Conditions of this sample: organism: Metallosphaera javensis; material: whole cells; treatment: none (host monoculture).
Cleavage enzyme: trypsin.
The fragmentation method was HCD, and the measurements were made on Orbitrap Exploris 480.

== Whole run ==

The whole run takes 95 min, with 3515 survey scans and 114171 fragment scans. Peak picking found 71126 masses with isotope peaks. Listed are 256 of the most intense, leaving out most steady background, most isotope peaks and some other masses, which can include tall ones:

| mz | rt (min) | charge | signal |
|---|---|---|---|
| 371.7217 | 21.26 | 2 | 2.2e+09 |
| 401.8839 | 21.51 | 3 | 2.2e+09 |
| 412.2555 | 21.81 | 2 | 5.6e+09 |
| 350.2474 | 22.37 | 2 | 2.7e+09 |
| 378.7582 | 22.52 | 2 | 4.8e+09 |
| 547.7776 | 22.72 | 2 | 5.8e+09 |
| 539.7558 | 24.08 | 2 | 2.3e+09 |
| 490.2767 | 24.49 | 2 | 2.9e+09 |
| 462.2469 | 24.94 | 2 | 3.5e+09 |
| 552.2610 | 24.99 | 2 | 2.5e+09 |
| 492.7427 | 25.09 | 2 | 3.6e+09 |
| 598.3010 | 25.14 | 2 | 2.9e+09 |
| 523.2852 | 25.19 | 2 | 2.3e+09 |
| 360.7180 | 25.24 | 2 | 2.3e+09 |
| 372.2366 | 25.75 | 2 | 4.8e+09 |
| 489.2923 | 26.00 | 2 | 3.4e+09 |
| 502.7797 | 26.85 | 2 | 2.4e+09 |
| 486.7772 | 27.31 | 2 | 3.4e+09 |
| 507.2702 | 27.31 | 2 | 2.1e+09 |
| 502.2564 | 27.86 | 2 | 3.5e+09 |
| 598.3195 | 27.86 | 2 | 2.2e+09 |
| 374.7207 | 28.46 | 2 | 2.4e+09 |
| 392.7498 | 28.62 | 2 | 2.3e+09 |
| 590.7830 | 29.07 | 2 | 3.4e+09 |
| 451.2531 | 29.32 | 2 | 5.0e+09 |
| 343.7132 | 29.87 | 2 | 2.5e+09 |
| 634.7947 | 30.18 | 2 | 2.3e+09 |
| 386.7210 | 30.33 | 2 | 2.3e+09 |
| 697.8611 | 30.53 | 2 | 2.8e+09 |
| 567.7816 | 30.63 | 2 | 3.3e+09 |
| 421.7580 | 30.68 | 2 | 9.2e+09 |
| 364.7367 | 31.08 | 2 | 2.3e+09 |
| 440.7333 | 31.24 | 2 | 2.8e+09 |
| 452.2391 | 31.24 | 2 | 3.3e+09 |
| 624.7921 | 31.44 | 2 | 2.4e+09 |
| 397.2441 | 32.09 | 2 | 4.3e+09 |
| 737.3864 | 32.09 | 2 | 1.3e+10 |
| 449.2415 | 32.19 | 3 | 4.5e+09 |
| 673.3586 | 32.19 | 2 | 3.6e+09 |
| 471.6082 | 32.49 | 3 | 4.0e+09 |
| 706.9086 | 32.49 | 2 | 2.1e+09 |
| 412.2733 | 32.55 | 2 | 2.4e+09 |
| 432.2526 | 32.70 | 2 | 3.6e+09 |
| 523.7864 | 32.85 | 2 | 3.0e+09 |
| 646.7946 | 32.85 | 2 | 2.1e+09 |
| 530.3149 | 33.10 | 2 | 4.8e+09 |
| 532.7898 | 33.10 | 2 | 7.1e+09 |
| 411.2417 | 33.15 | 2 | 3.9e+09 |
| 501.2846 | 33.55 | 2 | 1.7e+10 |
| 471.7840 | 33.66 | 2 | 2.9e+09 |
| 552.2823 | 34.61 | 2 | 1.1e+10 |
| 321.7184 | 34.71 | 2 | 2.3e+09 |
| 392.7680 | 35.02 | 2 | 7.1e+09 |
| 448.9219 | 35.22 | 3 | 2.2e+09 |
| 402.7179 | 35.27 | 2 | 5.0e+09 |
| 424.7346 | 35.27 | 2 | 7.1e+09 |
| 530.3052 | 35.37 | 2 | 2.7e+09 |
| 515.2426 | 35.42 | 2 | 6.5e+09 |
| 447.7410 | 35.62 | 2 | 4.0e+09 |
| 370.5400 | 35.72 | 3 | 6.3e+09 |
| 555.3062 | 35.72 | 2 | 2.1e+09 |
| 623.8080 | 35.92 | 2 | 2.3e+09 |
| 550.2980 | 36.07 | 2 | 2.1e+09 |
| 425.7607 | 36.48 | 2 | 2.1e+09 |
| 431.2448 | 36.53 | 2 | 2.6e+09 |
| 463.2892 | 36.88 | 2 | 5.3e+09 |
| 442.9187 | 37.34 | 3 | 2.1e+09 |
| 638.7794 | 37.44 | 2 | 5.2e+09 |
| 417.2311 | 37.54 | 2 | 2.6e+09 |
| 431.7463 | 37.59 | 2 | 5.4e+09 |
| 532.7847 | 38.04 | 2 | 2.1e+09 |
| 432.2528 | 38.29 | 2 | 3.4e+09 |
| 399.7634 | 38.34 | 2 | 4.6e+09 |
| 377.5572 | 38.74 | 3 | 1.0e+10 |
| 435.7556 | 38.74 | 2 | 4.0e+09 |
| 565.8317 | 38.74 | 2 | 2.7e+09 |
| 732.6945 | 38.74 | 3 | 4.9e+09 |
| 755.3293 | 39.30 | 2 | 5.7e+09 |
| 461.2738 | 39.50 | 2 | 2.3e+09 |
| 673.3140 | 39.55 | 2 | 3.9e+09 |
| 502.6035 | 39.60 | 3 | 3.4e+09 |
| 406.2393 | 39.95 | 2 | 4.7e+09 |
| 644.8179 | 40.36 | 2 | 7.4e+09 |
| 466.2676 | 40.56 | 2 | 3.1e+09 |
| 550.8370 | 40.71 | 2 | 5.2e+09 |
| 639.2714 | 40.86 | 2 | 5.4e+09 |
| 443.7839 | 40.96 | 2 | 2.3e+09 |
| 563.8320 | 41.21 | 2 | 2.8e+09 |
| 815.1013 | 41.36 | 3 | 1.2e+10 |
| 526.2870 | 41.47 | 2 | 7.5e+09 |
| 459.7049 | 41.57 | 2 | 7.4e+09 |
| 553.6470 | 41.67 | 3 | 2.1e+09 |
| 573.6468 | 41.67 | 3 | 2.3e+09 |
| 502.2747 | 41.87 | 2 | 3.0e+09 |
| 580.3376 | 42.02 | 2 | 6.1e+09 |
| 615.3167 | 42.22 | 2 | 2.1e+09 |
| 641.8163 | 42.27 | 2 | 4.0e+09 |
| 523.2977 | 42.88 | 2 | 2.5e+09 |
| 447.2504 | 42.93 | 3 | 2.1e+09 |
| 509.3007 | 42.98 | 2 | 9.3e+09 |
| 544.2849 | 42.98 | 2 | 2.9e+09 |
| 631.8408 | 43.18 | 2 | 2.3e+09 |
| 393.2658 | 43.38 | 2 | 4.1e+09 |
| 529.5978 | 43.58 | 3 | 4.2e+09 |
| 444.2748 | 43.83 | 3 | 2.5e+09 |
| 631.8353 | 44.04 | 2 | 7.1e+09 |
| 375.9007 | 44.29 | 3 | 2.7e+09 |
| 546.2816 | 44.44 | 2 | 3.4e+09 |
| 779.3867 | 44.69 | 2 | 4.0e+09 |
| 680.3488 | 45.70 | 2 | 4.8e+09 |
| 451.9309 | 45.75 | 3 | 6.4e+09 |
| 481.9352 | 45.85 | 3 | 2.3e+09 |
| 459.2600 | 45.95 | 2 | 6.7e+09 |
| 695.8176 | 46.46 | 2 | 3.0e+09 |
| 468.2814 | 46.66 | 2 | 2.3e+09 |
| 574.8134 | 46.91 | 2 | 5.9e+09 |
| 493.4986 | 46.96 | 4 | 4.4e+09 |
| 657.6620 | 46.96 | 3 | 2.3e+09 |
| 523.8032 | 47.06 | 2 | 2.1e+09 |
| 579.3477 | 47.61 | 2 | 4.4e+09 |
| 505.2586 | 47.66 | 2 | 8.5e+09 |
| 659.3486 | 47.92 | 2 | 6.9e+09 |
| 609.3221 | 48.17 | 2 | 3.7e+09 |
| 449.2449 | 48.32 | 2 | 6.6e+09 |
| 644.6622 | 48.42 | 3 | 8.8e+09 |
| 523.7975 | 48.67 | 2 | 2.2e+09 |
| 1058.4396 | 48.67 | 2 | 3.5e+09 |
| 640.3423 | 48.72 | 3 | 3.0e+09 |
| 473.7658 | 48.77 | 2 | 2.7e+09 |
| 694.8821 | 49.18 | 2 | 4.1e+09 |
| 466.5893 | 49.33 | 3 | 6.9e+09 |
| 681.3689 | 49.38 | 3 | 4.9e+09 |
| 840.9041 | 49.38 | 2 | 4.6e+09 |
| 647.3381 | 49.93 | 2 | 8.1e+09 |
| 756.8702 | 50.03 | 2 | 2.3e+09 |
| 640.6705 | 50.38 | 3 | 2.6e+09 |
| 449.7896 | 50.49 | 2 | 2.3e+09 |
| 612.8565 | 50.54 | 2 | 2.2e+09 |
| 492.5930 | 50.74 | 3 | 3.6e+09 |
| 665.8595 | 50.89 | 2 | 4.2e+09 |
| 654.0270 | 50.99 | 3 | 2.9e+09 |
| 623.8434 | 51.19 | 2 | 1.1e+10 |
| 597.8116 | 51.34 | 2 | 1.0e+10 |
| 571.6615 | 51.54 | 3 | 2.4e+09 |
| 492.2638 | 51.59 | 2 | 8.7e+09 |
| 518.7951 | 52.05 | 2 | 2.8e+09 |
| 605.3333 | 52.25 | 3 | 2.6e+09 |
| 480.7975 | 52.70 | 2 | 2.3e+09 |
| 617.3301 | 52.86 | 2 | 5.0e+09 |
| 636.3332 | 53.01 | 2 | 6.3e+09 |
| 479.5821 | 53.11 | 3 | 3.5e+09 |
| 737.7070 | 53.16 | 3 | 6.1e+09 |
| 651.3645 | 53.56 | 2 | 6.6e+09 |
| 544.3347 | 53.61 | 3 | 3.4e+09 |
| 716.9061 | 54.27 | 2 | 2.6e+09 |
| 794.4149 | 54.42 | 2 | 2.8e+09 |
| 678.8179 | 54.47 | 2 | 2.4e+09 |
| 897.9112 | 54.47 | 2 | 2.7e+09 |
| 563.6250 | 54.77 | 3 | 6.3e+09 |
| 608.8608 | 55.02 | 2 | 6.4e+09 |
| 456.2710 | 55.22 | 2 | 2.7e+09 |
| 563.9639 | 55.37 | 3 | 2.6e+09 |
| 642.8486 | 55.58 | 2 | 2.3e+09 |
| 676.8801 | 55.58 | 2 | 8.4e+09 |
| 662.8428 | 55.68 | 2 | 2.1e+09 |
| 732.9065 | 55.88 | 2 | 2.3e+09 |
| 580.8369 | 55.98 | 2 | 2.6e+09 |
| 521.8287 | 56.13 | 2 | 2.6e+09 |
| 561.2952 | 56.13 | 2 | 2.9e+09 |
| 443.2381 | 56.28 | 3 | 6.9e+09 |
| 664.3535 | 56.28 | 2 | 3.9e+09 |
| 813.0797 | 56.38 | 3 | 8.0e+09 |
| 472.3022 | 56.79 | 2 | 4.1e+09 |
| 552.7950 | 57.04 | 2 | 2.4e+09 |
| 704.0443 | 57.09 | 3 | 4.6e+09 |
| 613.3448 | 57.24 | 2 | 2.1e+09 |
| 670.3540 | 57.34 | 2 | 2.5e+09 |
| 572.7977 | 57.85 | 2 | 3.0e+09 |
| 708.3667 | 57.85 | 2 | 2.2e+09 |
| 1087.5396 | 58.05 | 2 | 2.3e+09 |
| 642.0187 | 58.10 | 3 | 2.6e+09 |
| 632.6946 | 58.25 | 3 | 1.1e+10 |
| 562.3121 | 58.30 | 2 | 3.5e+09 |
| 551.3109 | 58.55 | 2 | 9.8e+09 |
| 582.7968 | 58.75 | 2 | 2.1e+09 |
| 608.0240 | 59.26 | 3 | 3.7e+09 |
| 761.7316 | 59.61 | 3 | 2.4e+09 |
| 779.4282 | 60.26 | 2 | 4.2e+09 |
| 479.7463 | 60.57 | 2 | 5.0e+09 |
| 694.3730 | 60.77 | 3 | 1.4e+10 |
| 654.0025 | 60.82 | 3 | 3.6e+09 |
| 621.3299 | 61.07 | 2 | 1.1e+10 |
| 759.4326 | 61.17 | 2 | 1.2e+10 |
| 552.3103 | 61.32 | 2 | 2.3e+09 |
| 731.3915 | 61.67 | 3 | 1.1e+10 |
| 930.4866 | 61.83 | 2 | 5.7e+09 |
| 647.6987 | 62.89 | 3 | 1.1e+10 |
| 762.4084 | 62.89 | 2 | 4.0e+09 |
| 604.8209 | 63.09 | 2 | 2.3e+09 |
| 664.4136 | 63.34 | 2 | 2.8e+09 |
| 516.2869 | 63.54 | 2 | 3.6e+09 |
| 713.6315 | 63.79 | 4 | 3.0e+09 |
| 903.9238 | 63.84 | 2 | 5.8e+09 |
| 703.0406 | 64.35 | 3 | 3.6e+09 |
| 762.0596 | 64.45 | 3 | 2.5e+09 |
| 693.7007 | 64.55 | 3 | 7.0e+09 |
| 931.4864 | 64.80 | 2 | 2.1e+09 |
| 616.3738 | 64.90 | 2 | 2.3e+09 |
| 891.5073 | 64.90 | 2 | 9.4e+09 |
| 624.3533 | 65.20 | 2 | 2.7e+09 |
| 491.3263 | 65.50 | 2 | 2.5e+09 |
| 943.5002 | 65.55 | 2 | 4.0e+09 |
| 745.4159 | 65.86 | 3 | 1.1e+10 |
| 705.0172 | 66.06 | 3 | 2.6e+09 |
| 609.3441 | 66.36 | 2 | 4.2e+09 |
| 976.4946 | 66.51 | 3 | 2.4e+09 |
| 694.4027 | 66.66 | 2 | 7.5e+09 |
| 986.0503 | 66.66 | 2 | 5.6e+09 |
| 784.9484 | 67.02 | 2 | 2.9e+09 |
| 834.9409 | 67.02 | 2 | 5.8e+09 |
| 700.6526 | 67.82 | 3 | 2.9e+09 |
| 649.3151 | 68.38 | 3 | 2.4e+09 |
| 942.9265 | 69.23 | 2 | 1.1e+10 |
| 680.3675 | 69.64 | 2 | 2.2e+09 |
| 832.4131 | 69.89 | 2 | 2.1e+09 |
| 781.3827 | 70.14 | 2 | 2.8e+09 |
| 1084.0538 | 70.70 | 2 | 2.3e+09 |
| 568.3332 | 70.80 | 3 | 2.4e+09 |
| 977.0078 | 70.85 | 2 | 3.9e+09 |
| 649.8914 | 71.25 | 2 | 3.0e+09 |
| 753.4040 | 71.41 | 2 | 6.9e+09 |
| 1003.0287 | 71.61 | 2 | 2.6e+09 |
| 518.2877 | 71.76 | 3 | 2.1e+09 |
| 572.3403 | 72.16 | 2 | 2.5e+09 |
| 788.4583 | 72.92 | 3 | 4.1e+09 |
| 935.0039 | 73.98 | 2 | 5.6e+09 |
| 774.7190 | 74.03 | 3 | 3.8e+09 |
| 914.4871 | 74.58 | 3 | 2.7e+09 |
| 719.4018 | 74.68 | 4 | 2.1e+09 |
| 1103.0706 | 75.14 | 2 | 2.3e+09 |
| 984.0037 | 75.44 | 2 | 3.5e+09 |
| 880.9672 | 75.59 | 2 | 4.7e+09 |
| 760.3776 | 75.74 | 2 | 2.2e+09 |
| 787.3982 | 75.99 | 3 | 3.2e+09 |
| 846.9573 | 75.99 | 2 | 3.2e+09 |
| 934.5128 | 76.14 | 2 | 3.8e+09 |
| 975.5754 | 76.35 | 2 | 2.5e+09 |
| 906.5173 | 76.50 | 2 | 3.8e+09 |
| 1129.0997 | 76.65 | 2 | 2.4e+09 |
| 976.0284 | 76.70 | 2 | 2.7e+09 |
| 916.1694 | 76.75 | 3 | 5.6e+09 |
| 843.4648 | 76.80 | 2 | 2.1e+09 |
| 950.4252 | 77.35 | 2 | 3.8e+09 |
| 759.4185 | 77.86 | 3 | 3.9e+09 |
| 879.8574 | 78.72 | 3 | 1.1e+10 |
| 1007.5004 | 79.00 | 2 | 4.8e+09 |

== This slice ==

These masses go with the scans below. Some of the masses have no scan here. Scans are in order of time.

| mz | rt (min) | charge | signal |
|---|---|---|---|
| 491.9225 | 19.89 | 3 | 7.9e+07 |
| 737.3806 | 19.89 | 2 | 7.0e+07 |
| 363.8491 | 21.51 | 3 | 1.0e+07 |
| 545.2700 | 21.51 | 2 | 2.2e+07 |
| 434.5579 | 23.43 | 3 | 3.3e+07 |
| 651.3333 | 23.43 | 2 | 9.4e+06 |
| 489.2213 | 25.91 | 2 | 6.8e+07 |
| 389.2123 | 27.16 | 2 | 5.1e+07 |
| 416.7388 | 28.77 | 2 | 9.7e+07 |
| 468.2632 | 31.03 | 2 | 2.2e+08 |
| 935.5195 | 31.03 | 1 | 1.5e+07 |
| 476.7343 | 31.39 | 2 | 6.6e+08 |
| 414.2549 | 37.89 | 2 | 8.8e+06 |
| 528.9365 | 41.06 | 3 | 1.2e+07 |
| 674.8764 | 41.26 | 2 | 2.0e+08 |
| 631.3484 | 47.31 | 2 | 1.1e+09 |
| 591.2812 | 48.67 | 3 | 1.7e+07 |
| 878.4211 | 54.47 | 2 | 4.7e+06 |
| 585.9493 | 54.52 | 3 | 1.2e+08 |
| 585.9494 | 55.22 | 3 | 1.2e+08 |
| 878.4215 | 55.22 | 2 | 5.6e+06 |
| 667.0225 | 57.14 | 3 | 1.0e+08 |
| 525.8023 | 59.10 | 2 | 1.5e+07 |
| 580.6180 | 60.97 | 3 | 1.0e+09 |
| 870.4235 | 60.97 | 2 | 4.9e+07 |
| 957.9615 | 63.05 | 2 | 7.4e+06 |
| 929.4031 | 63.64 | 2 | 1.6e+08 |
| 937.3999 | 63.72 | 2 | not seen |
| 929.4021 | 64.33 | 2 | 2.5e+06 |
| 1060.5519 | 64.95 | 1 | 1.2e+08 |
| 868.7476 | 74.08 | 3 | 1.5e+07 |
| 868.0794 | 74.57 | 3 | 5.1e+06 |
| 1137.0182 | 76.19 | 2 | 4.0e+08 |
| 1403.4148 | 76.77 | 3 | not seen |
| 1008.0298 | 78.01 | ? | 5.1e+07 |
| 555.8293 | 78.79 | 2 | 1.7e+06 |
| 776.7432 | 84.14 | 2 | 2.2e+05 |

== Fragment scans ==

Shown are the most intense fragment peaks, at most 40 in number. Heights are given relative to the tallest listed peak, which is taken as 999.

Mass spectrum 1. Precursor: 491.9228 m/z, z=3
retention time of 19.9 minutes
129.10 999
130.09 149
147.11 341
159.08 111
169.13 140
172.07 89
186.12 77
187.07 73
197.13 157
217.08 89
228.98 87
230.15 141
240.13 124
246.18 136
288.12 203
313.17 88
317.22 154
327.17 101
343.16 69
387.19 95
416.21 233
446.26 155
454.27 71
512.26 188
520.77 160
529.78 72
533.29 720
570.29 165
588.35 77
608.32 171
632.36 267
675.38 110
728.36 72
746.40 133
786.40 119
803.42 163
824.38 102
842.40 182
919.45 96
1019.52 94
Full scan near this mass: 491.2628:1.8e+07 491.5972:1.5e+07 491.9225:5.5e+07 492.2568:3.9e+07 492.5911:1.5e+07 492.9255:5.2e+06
Peak annotations:
147.11  y1 +K
246.18  y2 +V
317.22  y3 +A
446.26  y4 +E
533.29  y5 +S
632.36  y6 +V
746.40  y7 +N
803.42  y8 +G
529.78  y11++ +PGT
230.15  b2 +TK
416.21  b4 +GE
570.29  b6 +PG
728.36  b8 +TG
842.40  b9 +N
129.10  y1-H2O
130.09  y1-NH3
786.40  y8-NH3
520.77  y11-H2O++
327.17  b7-H2O++
824.38  b9-H2O
159.08  int(GT)
172.07  int(GN)
186.12  int(KG)
187.07  int(GE)
217.08  int(SE)
288.12  int(SEA)
387.19  int(VSEA)
Rank 1: TKGEPGTGNVSEAVK
Posterior probability: 99%

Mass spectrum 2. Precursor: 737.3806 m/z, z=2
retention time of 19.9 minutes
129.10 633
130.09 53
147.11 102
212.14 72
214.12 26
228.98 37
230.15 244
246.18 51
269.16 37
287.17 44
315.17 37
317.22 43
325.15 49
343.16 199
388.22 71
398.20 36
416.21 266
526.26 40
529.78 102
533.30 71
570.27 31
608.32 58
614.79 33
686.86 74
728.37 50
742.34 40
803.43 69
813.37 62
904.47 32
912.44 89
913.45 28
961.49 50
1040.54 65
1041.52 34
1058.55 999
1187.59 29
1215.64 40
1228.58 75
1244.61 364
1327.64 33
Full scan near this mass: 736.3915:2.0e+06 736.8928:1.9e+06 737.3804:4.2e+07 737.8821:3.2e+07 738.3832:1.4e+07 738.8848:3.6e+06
Same neutral mass as scan 1, in a different charge state and at about the same time. Shared peaks include that scan's b2, b4, y1, y2, y3, y5, y8 and y11++.
Peak annotations:
147.11  y1 +K
246.18  y2 +V
317.22  y3 +A
533.30  y5 +SE
803.43  y8 +GNV
904.47  y9 +T
961.49  y10 +G
1058.55  y11 +P
529.78  y11++
1187.59  y12 +E
1244.61  y13 +G
686.86  y14++ +K
230.15  b2 +TK
287.17  b3 +G
416.21  b4 +E
1228.58  b13
614.79  b13++
1327.64  b14 +V
129.10  y1-H2O
130.09  y1-NH3
1040.54  y11-H2O
1041.52  y11-NH3
212.14  b2-H2O
269.16  b3-H2O
398.20  b4-H2O
570.27  b12-H2O++
388.22  a4
728.37  precursor-H2O++
214.12  int(NV)
315.17  int(KGE)
526.26  int(PGTGNV)
Rank 1: TKGEPGTGNVSEAVK
Posterior probability: 99%

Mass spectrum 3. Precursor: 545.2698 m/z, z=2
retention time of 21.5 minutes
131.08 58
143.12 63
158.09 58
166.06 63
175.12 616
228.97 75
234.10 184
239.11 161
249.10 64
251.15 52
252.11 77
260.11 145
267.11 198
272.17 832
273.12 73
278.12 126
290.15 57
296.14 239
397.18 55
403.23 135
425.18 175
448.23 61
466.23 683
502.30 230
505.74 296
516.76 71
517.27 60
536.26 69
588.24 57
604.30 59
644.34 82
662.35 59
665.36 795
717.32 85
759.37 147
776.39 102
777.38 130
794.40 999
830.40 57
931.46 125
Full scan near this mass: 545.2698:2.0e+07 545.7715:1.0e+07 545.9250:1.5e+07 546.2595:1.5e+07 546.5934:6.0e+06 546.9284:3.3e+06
Peak annotations:
175.12  y1 +R
290.15  y2 +D
403.23  y3 +I
502.30  y4 +V
665.36  y5 +Y
794.40  y6 +E
931.46  y7 +H
466.23  y7++
516.76  y8++ +T
296.14  b3 +GTH
425.18  b4 +E
588.24  b5 +Y
158.09  y1-NH3
273.12  y2-NH3
776.39  y6-H2O
777.38  y6-NH3
278.12  b3-H2O
131.08  a2
397.18  a4
536.26  precursor-H2O++
239.11  int(TH)
249.10  int(HE-H2O)
267.11  int(HE)
Rank 1: GTHEYVIDR
Posterior probability: 99%

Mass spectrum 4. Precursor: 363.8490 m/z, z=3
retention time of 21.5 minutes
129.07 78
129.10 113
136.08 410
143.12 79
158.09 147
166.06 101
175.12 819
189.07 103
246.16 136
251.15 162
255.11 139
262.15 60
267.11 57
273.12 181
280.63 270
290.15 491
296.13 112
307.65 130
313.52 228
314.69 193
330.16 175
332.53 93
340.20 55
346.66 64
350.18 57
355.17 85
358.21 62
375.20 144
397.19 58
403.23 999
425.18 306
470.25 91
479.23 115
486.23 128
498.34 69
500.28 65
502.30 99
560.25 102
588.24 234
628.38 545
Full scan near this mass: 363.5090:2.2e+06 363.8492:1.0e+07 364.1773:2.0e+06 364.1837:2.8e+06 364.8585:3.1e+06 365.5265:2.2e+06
Same neutral mass as scan 3, at another charge and at about the same time. Recurring here: scan 3's b3, b4, b5, y1, y2, y3 and y4.
Peak annotations:
175.12  y1 +R
290.15  y2 +D
403.23  y3 +I
502.30  y4 +V
296.13  b3 +GTH
425.18  b4 +E
588.24  b5 +Y
158.09  y1-NH3
273.12  y2-NH3
397.19  a4
560.25  a5
267.11  int(HE)
136.08  imm(Y)
Rank 1: GTHEYVIDR
Posterior probability: 99%

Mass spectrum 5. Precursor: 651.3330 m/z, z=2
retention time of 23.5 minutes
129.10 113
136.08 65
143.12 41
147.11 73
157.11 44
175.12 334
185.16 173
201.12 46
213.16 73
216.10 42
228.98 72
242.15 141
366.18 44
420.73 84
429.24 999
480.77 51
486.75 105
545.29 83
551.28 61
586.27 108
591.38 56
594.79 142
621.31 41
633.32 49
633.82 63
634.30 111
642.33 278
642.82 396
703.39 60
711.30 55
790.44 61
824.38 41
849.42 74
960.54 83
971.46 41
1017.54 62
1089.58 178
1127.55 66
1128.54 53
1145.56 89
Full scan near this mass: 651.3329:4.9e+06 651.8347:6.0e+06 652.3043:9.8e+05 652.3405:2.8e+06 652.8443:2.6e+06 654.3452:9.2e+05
Peak annotations:
175.12  y1 +R
591.38  y4 +LFR
429.24  y6++ +HE
486.75  y7++ +D
551.28  y8++ +E
594.79  y9++ +S
201.12  b2 +IS
711.30  b6
824.38  b7 +L
971.46  b8 +F
1127.55  b9 +R
157.11  y1-H2O
703.39  y5-NH3
420.73  y6-NH3++
586.27  y9-NH3++
642.33  precursor-H2O++
642.82  precursor-NH3++
Rank 1: ISEDHELFRR
Posterior probability: 99%

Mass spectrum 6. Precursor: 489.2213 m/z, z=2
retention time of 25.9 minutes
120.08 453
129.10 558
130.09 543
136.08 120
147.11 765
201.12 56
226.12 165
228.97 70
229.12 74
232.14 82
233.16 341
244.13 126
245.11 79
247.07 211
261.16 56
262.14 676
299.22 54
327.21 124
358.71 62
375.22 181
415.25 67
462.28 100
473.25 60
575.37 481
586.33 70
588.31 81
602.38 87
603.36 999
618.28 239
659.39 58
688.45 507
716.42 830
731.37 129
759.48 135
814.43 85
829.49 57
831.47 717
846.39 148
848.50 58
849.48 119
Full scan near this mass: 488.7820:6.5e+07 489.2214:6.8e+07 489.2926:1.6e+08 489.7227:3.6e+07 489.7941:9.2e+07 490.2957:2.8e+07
Peak annotations:
232.14  y2 +GR
618.28  y6
731.37  y7 +I
846.39  y8 +D
247.07  b2 +MD
Rank 1: MDIEGAEGR
Posterior probability: 90%

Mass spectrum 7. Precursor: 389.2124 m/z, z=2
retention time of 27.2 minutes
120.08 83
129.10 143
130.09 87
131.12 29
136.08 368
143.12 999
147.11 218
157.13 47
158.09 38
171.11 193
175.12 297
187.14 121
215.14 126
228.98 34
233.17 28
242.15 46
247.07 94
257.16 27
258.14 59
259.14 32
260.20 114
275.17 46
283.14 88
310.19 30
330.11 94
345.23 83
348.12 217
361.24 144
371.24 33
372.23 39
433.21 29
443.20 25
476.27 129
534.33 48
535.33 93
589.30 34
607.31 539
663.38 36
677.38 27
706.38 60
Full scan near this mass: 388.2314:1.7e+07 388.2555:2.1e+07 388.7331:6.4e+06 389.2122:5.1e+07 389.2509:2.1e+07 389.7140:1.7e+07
Peak annotations: nothing assigned
Rank 1: no confident match

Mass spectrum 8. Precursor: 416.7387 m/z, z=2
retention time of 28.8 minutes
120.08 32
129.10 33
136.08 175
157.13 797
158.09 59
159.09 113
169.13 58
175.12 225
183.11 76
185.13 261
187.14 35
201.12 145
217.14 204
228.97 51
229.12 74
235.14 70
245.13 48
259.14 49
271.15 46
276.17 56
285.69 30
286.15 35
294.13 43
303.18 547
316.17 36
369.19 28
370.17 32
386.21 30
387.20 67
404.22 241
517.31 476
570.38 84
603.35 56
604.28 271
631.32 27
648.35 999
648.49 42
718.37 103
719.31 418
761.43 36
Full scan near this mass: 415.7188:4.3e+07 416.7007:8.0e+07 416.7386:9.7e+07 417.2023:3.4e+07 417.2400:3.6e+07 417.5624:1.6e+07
Peak annotations:
175.12  y1 +R
276.17  y2 +T
404.22  y3 +Q
517.31  y4 +I
648.35  y5 +M
761.43  y6 +L
185.13  b2 +AL
316.17  b3 +M
158.09  y1-NH3
259.14  y2-NH3
386.21  y3-H2O
387.20  y3-NH3
631.32  y5-NH3
157.13  a2
217.14  int(LM-CO)
245.13  int(LM)
Rank 1: ALMIQTR
Posterior probability: 99%

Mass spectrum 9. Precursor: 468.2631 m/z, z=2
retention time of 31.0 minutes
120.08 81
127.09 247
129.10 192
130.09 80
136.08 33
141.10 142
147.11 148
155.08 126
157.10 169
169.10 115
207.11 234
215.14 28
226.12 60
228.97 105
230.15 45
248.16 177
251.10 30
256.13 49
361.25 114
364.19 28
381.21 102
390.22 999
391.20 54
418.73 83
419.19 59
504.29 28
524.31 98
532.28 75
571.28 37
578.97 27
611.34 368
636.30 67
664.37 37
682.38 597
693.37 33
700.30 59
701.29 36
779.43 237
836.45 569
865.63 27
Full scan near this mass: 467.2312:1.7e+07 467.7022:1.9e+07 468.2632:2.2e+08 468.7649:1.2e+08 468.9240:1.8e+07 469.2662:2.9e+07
Peak annotations:
147.11  y1 +K
248.16  y2 +T
361.25  y3 +L
524.31  y4 +Y
611.34  y5 +S
682.38  y6 +A
779.43  y7 +P
390.22  y7++
836.45  y8 +G
418.73  y8++
157.10  b2 +VG
130.09  y1-NH3
230.15  y2-H2O
664.37  y6-H2O
381.21  y7-H2O++
129.10  a2
127.09  int(GP-CO)
141.10  int(PA-CO)
155.08  int(GP)
169.10  int(PA)
215.14  int(LT)
226.12  int(GPA)
251.10  int(SY)
256.13  int(PAS)
364.19  int(SYL)
419.19  int(PASY)
532.28  int(PASYL)
136.08  imm(Y)
Rank 1: VGPASYLTK
Posterior probability: 99%

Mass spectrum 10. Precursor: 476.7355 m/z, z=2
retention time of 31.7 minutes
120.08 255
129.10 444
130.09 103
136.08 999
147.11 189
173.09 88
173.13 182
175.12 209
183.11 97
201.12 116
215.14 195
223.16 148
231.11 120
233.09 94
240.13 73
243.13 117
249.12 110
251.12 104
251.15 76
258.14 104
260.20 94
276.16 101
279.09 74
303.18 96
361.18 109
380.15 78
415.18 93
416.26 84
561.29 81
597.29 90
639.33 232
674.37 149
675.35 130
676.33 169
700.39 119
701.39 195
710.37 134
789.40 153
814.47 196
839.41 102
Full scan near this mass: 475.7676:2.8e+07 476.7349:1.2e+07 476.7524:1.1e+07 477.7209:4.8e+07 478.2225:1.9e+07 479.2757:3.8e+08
Peak annotations:
147.11  y1 +K
276.16  y2 +E
674.37  y6
789.40  y7 +D
279.09  b2 +YD
129.10  y1-H2O
130.09  y1-NH3
258.14  y2-H2O
136.08  imm(Y)
Rank 1: YDVDAIEK
Posterior probability: 80%

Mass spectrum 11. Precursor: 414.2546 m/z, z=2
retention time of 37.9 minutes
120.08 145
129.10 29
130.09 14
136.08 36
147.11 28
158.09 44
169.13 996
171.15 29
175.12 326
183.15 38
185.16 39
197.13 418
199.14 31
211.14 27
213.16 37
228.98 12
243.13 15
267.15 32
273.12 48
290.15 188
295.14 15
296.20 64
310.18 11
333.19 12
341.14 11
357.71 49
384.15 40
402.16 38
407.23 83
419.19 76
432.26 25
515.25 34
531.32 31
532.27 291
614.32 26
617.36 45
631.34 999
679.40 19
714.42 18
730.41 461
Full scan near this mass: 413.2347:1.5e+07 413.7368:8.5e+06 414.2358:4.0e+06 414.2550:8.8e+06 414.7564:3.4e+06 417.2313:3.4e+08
Peak annotations:
147.11  y1 +K
310.18  y2 +Y
407.23  y3 +P
617.36  y5 +PL
714.42  y6 +P
357.71  y6++
211.14  b2 +LP
129.10  y1-H2O
130.09  y1-NH3
183.15  a2
136.08  imm(Y)
Rank 1: LPPLPYK
Posterior probability: 80%

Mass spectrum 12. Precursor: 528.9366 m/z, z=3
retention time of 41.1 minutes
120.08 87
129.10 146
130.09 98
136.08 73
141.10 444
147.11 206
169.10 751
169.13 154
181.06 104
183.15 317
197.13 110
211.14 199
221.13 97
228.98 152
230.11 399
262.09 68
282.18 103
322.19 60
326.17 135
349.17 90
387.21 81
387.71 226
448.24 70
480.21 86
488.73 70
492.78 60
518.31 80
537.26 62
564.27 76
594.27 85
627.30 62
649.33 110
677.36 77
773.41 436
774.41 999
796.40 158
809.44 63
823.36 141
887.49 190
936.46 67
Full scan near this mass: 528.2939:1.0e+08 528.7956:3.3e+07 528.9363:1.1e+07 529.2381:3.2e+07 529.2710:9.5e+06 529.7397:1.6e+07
Peak annotations:
230.11  y2 +PN
823.36  y8
936.46  y9 +I
537.26  y10++ +H
564.27  y11-NH3++
Rank 1: MPVIAHIGDGNLHPN
Posterior probability: 85%

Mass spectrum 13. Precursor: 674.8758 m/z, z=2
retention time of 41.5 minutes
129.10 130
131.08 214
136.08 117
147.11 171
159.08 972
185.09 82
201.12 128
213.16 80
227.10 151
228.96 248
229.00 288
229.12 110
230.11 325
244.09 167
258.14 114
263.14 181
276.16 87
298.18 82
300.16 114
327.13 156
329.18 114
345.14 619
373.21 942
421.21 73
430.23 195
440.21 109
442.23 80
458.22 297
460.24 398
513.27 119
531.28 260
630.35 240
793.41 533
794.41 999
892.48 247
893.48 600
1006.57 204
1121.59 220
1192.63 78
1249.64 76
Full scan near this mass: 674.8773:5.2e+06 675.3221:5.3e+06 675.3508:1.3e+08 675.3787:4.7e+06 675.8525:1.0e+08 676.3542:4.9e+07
Peak annotations: nothing assigned
Rank 1: unassigned

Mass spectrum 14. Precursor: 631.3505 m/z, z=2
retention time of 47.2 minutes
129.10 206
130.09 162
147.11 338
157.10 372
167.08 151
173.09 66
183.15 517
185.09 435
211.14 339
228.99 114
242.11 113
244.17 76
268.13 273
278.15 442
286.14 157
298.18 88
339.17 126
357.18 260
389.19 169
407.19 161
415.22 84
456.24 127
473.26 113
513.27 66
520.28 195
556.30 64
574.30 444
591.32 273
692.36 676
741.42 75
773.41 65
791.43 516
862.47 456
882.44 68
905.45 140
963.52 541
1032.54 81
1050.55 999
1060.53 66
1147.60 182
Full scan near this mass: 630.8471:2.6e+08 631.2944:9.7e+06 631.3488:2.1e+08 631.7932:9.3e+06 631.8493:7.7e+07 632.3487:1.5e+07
Peak annotations:
147.11  y1 +K
278.15  y2 +M
407.19  y3 +E
520.28  y4 +L
591.32  y5 +A
692.36  y6 +T
791.43  y7 +V
862.47  y8 +A
963.52  y9 +T
1050.55  y10 +S
1147.60  y11 +P
574.30  y11++
211.14  b2 +LP
298.18  b3 +S
741.42  b8
129.10  y1-H2O
130.09  y1-NH3
389.19  y3-H2O
473.26  y9-H2O++
1032.54  y10-H2O
183.15  a2
157.10  int(PS-CO)
167.08  int(PS-H2O)
173.09  int(TA)
185.09  int(PS)
268.13  int(PST-H2O)
286.14  int(PST)
357.18  int(PSTA)
415.22  int(TALE)
Rank 1: LPSTAVTALEMK as its M+1 isotope
Posterior probability: 99%

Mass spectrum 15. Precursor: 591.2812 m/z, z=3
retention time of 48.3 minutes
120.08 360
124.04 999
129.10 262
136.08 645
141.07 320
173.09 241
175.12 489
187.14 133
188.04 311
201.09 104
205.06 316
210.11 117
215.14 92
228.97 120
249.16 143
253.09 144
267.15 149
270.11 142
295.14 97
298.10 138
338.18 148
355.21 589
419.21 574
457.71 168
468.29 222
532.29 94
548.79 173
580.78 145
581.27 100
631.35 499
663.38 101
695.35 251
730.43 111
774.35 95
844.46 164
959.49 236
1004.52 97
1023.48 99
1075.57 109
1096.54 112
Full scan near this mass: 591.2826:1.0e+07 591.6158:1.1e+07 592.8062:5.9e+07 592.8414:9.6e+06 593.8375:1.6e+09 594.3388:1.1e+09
Peak annotations:
175.12  y1 +R
419.21  y3 +PM(ox)
210.11  y3++
532.29  y4 +I
695.35  y5 +Y
1023.48  y8 +DNV
580.78  y9++ +H
205.06  b2 +GM(ox)
355.21  y3-CH4SO
468.29  y4-CH4SO
631.35  y5-CH4SO
730.43  y6-CH4SO
844.46  y7-CH4SO
959.49  y8-CH4SO
141.07  b2-CH4SO
120.08  imm(F)
136.08  imm(Y)
Rank 1: GM(ox)FFIHDNVYIPM(ox)R
Posterior probability: 99%

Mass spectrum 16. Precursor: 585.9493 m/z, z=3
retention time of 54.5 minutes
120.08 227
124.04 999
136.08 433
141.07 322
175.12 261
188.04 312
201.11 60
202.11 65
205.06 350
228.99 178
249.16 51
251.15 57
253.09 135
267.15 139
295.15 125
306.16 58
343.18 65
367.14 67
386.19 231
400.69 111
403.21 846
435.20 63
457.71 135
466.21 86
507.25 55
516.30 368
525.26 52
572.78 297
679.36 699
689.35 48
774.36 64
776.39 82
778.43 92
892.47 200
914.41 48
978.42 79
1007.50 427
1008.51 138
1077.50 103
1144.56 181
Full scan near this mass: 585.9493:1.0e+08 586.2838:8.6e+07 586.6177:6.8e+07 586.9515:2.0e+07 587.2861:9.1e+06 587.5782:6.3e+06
Relative to scan 15, this peptide measures about 16.00 Da lighter. Shared peaks include that scan's b2 and y1. Moved by the same mass, divided by the ion's charge: that scan's y3 to 403.21, y3++ to 202.11, y4 to 516.30, y5 to 679.36, y8 to 1007.50.
Peak annotations:
175.12  y1 +R
306.16  y2 +M
403.21  y3 +P
202.11  y3++
516.30  y4 +I
679.36  y5 +Y
778.43  y6 +V
892.47  y7 +N
1007.50  y8 +D
1144.56  y9 +H
572.78  y9++
776.39  y12++ +FFI
205.06  b2 +GM(ox)
978.42  b8
386.19  y3-NH3
141.07  b2-CH4SO
435.20  b4-CH4SO
914.41  b8-CH4SO
251.15  int(IH)
253.09  int(HD)
267.15  int(FF-CO)
295.15  int(FF)
367.14  int(HDN)
466.21  int(HDNV)
120.08  imm(F)
136.08  imm(Y)
Rank 1: GM(ox)FFIHDNVYIPMR
Posterior probability: 99%

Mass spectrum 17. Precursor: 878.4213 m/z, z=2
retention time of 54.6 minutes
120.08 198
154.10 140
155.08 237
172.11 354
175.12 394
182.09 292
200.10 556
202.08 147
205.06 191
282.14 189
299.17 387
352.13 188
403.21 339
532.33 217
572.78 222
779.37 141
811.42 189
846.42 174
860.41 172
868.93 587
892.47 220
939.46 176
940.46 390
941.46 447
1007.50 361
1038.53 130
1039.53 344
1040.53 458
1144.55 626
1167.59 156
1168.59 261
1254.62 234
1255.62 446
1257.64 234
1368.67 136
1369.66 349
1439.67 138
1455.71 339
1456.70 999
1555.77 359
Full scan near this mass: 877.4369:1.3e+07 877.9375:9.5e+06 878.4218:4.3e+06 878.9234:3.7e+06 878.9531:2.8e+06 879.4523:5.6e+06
The same neutral mass as scan 16, at another charge and at about the same time. Shared peaks include scan 16's b2, y1, y3, y7, y8, y9 and y9++.
Peak annotations:
175.12  y1 +R
403.21  y3 +PM
892.47  y7
1007.50  y8 +D
1144.55  y9 +H
572.78  y9++
1257.64  y10 +I
205.06  b2 +GM(ox)
352.13  b3 +F
846.42  precursor-CH4SO++
120.08  imm(F)
Rank 1: GM(ox)FFIHDNVYIPMR
Posterior probability: 99%
Likely interfering peptide: QAVSNSQVEYDLLMR [z=2] - b2 200.10, b3 299.17, y4 532.33, y7 939.46, y8 1038.53

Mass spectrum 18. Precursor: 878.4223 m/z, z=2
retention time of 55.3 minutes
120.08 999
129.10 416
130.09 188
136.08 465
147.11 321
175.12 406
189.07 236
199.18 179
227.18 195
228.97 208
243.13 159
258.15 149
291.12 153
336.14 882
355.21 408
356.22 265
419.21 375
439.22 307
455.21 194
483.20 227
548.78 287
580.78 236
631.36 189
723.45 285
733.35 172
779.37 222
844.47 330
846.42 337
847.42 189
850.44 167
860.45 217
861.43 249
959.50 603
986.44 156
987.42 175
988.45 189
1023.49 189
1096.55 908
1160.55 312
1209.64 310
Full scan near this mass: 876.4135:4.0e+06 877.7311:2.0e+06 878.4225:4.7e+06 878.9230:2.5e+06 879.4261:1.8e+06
Relative to scan 15, the neutral mass is about 15.99 Da lighter. Recurring here: that scan's y1, y3, y8 and y9++. Shifted by that mass: that scan's b2 to 189.07.
Peak annotations:
175.12  y1 +R
419.21  y3 +PM(ox)
1023.49  y8
1160.55  y9 +H
580.78  y9++
189.07  b2 +GM
336.14  b3 +F
483.20  b4 +F
733.35  b6 +IH
355.21  y3-CH4SO
844.47  y7-CH4SO
959.50  y8-CH4SO
1096.55  y9-CH4SO
548.78  y9-CH4SO++
1209.64  y10-CH4SO
455.21  a4
846.42  precursor-CH4SO++
120.08  imm(F)
136.08  imm(Y)
Rank 1: GMFFIHDNVYIPM(ox)R
Posterior probability: 99%

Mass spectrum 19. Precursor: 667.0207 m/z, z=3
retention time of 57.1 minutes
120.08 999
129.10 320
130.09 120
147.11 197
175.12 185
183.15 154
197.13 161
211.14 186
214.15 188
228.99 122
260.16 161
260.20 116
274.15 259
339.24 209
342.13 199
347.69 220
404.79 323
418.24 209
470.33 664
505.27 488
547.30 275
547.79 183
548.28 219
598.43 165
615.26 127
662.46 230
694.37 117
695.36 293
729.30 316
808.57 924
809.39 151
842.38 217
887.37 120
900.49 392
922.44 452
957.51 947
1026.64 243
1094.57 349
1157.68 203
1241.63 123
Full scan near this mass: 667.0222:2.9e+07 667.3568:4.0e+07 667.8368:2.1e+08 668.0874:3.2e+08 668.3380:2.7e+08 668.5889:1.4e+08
Peak annotations:
147.11  y1 +K
260.20  y2 +L
470.33  y4 +PL
598.43  y5 +K
808.57  y7 +PI
404.79  y7++
1026.64  y9 +SM
1157.68  y10 +M
729.30  b7
842.38  b8 +I
129.10  y1-H2O
130.09  y1-NH3
339.24  int(PIK)
662.46  int(PIKPLL)
Rank 1: NPNC(cam)TAAIMSMPIKPLLK
Posterior probability: 90%
Likely interfering peptide: QIVSHFLPEDFNFHGPANISSGVR [z=4] - y1 175.12, y4 418.24, y5 505.27, y9 900.49, y10 957.51, y11 1094.57, y12 1241.63

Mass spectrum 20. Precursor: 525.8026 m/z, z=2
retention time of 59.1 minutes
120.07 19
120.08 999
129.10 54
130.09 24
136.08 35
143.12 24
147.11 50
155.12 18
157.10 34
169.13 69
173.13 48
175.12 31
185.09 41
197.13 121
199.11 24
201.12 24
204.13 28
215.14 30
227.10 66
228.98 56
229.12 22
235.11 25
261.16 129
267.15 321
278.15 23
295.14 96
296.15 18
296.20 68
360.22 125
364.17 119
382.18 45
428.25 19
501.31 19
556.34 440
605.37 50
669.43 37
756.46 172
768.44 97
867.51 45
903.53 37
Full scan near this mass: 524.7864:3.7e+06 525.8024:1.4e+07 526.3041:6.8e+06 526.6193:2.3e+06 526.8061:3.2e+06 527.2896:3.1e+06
Peak annotations:
147.11  y1 +K
204.13  y2 +G
261.16  y3 +G
360.22  y4 +V
556.34  y6 +PV
669.43  y7 +I
756.46  y8 +S
903.53  y9 +F
295.14  b2 +FF
382.18  b3 +S
129.10  y1-H2O
130.09  y1-NH3
364.17  b3-H2O
267.15  a2
157.10  int(VG)
169.13  int(PV-CO)
173.13  int(SI-CO)
197.13  int(PV)
201.12  int(SI)
235.11  int(FS)
296.20  int(PVV)
120.08  imm(F)
Rank 1: FFSIPVVGGK
Posterior probability: 99%

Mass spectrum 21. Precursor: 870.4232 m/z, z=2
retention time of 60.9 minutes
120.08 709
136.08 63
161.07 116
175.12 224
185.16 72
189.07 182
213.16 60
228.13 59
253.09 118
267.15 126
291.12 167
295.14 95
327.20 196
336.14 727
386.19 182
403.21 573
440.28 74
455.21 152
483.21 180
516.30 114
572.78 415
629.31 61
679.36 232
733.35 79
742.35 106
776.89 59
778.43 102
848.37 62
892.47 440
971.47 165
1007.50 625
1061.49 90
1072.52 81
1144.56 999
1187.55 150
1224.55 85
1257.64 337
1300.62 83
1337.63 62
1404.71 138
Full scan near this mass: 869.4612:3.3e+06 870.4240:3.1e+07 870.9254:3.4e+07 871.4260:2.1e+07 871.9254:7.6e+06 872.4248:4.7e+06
Relative to scan 16, this peptide measures about 15.99 Da lighter. Recurring here: scan 16's y3, y4, y5, y6, y7, y8, y9 and y9++. Shifted by that mass: scan 16's b2 to 189.07.
Peak annotations:
175.12  y1 +R
403.21  y3 +PM
516.30  y4 +I
679.36  y5 +Y
778.43  y6 +V
892.47  y7 +N
1007.50  y8 +D
1144.56  y9 +H
572.78  y9++
1257.64  y10 +I
1404.71  y11 +F
189.07  b2 +GM
336.14  b3 +F
483.21  b4 +F
733.35  b6 +IH
848.37  b7 +D
1061.49  b9 +NV
1224.55  b10 +Y
1337.63  b11 +I
386.19  y3-NH3
161.07  a2
455.21  a4
253.09  int(HD)
267.15  int(FF-CO)
295.14  int(FF)
120.08  imm(F)
136.08  imm(Y)
Rank 1: GMFFIHDNVYIPMR
Posterior probability: 99%

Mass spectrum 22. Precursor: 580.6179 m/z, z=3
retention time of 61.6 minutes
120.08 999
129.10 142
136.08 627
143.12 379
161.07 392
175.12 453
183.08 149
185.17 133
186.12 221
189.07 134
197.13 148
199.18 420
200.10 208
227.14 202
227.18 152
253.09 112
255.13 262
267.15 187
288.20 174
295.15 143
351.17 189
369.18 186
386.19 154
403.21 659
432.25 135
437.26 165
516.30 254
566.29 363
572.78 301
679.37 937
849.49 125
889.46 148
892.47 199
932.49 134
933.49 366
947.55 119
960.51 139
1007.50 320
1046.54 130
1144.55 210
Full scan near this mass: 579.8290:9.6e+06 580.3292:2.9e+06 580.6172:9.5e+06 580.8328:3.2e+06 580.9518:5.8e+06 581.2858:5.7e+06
The same neutral mass as scan 21, at another charge. The peaks in common include that scan's b2, y1, y3, y4, y7, y8, y9 and y9++.
Peak annotations:
175.12  y1 +R
403.21  y3 +PM
516.30  y4 +I
892.47  y7 +NVY
1007.50  y8 +D
1144.55  y9 +H
572.78  y9++
189.07  b2 +GM
386.19  y3-NH3
161.07  a2
253.09  int(HD)
267.15  int(FF-CO)
295.15  int(FF)
120.08  imm(F)
136.08  imm(Y)
Rank 1: GMFFIHDNVYIPMR
Posterior probability: 99%

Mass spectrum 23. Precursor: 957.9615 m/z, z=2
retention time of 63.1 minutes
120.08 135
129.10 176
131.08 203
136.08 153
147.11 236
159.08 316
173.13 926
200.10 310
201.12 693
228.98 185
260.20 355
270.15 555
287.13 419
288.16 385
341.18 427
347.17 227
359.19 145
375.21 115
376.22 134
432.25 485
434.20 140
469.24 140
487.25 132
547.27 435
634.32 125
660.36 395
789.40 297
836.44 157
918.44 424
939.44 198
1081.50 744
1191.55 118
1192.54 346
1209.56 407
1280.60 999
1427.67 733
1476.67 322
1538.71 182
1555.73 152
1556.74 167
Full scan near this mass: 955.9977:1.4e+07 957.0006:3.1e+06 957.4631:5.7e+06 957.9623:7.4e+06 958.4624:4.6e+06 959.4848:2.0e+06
Peak annotations:
147.11  y1 +K
260.20  y2 +L
432.25  y4 +GD
547.27  y5 +D
660.36  y6 +L
1556.74  y13
201.12  b2 +SL
288.16  b3 +S
359.19  b4 +A
487.25  b5 +Q
634.32  b6 +F
129.10  y1-H2O
1538.71  y13-H2O
270.15  b3-H2O
341.18  b4-H2O
469.24  b5-H2O
173.13  a2
131.08  int(SA-CO)
159.08  int(SA)
200.10  int(AQ)
287.13  int(SAQ)
347.17  int(AQF)
434.20  int(SAQF)
120.08  imm(F)
136.08  imm(Y)
Rank 1: SLSAQFSQYDQLDGDLK
Posterior probability: 99%

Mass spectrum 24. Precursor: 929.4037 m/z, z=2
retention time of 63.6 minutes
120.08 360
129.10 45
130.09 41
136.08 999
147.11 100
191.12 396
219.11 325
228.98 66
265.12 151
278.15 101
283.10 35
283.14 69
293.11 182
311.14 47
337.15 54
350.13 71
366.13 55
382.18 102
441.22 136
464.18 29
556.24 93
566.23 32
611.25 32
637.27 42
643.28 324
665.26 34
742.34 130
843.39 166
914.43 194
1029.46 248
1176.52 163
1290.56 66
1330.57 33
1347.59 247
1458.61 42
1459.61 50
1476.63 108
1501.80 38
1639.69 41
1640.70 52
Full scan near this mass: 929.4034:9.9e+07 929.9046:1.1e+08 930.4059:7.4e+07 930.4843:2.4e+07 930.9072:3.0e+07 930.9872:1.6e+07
Peak annotations:
147.11  y1 +K
278.15  y2 +M
441.22  y3 +Y
556.24  y4 +D
643.28  y5 +S
742.34  y6 +V
843.39  y7 +T
914.43  y8 +A
1029.46  y9 +D
1176.52  y10 +F
1290.56  y11 +N
1347.59  y12 +G
1476.63  y13 +E
1639.69  y14 +Y
219.11  b2 +AF
382.18  b3 +Y
129.10  y1-H2O
130.09  y1-NH3
1330.57  y12-NH3
1458.61  y13-H2O
1459.61  y13-NH3
665.26  b6-NH3
191.12  a2
265.12  int(YE-CO)
283.14  int(FY-CO)
293.11  int(YE)
311.14  int(FY)
350.13  int(YEG)
366.13  int(SDY)
464.18  int(YEGN)
120.08  imm(F)
136.08  imm(Y)
1640.70  y14 M+1
Rank 1: AFYEGNFDATVSDYMK
Posterior probability: 99%

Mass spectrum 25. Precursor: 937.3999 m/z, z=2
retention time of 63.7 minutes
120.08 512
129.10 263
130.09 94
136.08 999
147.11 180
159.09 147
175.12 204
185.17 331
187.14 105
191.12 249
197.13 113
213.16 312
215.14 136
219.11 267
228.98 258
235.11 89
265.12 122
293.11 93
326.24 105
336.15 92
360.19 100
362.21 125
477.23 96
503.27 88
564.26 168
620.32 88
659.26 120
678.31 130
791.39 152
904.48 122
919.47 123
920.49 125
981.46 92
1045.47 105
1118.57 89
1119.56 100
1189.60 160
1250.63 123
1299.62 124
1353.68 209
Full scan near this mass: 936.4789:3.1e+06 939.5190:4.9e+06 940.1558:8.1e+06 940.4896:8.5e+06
Relative to scan 24, this peptide measures about 15.99 Da heavier. The peaks in common include that scan's b2 and y1. Shifted by that mass: that scan's y5 to 659.26, y9 to 1045.47.
Peak annotations:
147.11  y1 +K
659.26  y5
1045.47  y9
219.11  b2 +AF
129.10  y1-H2O
130.09  y1-NH3
981.46  y9-CH4SO
191.12  a2
120.08  imm(F)
136.08  imm(Y)
Rank 1: AFYEGNFDATVSDYM(ox)K
Posterior probability: 90%

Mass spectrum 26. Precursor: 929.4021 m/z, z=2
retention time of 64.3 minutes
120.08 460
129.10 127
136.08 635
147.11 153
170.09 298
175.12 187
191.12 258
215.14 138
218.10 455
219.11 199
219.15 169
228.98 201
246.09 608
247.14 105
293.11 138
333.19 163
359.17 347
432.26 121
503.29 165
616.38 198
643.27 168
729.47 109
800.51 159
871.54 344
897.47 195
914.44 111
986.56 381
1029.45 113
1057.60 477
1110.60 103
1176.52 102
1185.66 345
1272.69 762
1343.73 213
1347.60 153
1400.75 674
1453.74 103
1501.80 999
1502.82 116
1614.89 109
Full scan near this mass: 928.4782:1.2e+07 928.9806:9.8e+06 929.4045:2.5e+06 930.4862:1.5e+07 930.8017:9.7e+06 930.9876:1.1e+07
The same precursor as scan 24. Recurring here: scan 24's b2, y1, y5, y8, y9, y10 and y12.
Peak annotations:
147.11  y1 +K
643.27  y5
914.44  y8 +ATV
1029.45  y9 +D
1176.52  y10 +F
1347.60  y12 +GN
219.11  b2 +AF
129.10  y1-H2O
191.12  a2
120.08  imm(F)
136.08  imm(Y)
Rank 1: AFYEGNFDATVSDYMK
Posterior probability: 90%

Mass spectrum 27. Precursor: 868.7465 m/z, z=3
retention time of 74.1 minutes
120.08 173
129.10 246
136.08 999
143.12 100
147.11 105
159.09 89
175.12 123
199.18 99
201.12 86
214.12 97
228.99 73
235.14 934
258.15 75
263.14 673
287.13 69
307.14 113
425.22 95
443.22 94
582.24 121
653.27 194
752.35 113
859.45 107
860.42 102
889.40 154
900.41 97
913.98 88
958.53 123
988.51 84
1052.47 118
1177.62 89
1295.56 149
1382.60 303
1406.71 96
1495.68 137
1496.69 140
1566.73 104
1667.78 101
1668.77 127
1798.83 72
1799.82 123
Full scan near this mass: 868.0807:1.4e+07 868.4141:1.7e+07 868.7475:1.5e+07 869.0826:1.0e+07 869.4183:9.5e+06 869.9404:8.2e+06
Peak annotations:
147.11  y1 +K
307.14  y2 +C(cam)
582.24  y5 +SGM
653.27  y6 +A
752.35  y7 +V
889.40  y8 +H
1052.47  y9 +Y
1382.60  y12 +AGW(ox)
1495.68  y13 +I
1566.73  y14 +A
1667.78  y15 +T
1798.83  y16 +M
263.14  b2 +VY
129.10  y1-H2O
235.14  a2
214.12  int(VGG)
258.15  int(TGV)
287.13  int(GGAT)
136.08  imm(Y)
159.09  imm(W)
1496.69  y13 M+1
1668.77  y15 M+1
Rank 1: VYVGGATGVMTAIAGW(ox)YHVASGMC(cam)K as its M+2 isotope
Posterior probability: 99%

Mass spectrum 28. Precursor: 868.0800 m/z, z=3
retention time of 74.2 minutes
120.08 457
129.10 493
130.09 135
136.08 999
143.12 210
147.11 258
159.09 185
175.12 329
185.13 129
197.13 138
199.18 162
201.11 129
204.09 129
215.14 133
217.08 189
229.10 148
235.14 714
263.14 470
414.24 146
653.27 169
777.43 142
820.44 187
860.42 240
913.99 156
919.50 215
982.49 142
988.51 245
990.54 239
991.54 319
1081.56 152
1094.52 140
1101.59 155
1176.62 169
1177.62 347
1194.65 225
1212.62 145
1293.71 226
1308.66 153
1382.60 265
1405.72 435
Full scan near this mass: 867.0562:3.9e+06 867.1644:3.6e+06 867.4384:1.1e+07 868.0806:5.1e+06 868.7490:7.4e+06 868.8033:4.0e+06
Peak annotations:
147.11  y1 +K
653.27  y6
263.14  b2 +VY
129.10  y1-H2O
130.09  y1-NH3
988.51  b11-CH4SO
235.14  a2
136.08  imm(Y)
159.09  imm(W)
Rank 1: VYVGGATGVM(ox)TAIAGWYHVASGMC(cam)K
Posterior probability: 35%
Other candidates: VYVGGATGVMTAIAGWYHVASGM(ox)C(cam)K (confidence 15%)
The doubt is over which residue is modified.

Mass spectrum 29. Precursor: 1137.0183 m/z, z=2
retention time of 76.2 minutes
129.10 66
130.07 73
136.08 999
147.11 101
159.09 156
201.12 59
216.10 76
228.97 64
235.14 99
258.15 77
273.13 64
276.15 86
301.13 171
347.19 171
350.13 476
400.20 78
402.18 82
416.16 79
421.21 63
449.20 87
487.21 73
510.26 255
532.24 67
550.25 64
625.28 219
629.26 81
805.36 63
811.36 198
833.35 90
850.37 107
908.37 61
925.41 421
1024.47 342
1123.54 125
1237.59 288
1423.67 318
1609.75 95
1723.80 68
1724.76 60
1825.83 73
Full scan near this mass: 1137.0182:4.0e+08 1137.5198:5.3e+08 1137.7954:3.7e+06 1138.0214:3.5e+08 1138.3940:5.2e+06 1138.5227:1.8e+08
Peak annotations:
147.11  y1 +K
276.15  y2 +E
347.19  y3 +A
510.26  y4 +Y
625.28  y5 +D
811.36  y6 +W
925.41  y7 +N
1024.47  y8 +V
1123.54  y9 +V
1237.59  y10 +N
1423.67  y11 +W
1609.75  y12 +W
1723.80  y13 +N
350.13  b3 +ADY
449.20  b4 +V
550.25  b5 +T
850.37  b7 +NW
129.10  y1-H2O
258.15  y2-H2O
908.37  y7-NH3
532.24  b5-H2O
833.35  b7-NH3
421.21  a4
201.12  int(VT)
216.10  int(TN)
273.13  int(NW-CO)
301.13  int(NW)
400.20  int(WNV)
402.18  int(TNW)
416.16  int(NWD)
487.21  int(NWW)
136.08  imm(Y)
159.09  imm(W)
Rank 1: ADYVTNWWNVVNWDYAEK
Posterior probability: 99%

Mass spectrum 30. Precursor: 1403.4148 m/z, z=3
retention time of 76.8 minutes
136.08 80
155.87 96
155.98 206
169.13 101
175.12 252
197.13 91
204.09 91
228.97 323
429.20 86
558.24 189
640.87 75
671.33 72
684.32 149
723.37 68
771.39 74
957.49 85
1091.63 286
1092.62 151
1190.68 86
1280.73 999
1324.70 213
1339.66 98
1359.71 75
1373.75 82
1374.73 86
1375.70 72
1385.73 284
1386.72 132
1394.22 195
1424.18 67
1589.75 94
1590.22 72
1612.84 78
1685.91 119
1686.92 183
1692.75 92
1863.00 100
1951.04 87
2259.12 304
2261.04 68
Peak annotations: nothing assigned
Rank 1: unknown

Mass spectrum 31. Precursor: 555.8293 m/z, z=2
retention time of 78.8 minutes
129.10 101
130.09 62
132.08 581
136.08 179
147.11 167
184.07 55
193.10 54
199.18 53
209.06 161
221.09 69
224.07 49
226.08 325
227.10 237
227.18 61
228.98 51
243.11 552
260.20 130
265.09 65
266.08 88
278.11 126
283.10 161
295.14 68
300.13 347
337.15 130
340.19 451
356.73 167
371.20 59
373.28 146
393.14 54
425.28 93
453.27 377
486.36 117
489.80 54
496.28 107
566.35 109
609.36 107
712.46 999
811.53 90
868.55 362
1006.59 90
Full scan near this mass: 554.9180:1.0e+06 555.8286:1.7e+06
Peak annotations:
147.11  y1 +K
260.20  y2 +I
373.28  y3 +I
486.36  y4 +I
712.46  y6 +PE
356.73  y6++
811.53  y7 +V
868.55  y8 +G
243.11  b2 +NQ
300.13  b3 +G
129.10  y1-H2O
130.09  y1-NH3
489.80  y9-H2O++
226.08  b2-NH3
283.10  b3-NH3
199.18  int(II-CO)
227.10  int(PE)
227.18  int(II)
340.19  int(PEI)
453.27  int(PEII)
566.35  int(PEIII)
Rank 1: NQGVPEIIIK
Posterior probability: 99%

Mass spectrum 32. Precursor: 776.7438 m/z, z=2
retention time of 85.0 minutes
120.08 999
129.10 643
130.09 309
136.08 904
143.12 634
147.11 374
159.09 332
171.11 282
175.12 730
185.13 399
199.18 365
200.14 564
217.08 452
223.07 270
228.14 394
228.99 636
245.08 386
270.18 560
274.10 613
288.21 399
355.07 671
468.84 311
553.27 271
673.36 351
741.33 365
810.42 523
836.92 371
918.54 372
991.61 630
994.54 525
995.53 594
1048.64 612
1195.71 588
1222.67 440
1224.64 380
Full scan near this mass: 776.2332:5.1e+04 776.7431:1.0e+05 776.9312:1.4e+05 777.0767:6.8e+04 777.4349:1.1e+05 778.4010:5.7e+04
Peak annotations: nothing assigned
Rank 1: no reliable match

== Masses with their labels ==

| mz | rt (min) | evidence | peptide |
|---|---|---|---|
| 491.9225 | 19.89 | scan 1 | TKGEPGTGNVSEAVK |
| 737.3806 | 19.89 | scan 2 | TKGEPGTGNVSEAVK |
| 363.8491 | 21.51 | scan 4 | GTHEYVIDR |
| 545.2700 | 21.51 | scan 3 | GTHEYVIDR |
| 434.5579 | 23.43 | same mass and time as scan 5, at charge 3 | ISEDHELFRR |
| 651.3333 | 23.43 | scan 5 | ISEDHELFRR |
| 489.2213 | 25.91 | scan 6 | MDIEGAEGR |
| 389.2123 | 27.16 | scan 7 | unlabelled |
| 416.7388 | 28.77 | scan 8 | ALMIQTR |
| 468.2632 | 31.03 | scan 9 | VGPASYLTK |
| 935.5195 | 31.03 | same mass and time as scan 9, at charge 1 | VGPASYLTK |
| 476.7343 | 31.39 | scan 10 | YDVDAIEK (uncertain) |
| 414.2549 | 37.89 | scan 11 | LPPLPYK (uncertain) |
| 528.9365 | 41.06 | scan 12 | MPVIAHIGDGNLHPN |
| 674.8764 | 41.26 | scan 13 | unlabelled |
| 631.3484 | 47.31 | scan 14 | LPSTAVTALEMK as its M+1 isotope |
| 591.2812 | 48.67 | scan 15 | GM(ox)FFIHDNVYIPM(ox)R |
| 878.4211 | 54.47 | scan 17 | GM(ox)FFIHDNVYIPMR |
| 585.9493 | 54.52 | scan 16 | GM(ox)FFIHDNVYIPMR |
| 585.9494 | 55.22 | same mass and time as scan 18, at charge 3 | GMFFIHDNVYIPM(ox)R |
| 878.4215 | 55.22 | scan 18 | GMFFIHDNVYIPM(ox)R |
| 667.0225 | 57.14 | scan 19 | NPNC(cam)TAAIMSMPIKPLLK |
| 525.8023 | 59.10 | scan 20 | FFSIPVVGGK |
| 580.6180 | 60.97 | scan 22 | GMFFIHDNVYIPMR |
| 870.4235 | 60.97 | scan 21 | GMFFIHDNVYIPMR |
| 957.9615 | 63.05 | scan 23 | SLSAQFSQYDQLDGDLK |
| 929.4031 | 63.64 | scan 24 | AFYEGNFDATVSDYMK |
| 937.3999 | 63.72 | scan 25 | AFYEGNFDATVSDYM(ox)K |
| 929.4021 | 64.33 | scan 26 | AFYEGNFDATVSDYMK |
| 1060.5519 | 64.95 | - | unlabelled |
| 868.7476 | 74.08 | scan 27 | VYVGGATGVMTAIAGW(ox)YHVASGMC(cam)K as its M+2 isotope |
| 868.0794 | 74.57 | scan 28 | VYVGGATGVM(ox)TAIAGWYHVASGMC(cam)K (only a guess) |
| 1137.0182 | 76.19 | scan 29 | ADYVTNWWNVVNWDYAEK |
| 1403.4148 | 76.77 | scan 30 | unlabelled |
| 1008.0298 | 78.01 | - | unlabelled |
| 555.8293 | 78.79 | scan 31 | NQGVPEIIIK |
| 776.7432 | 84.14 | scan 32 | unlabelled |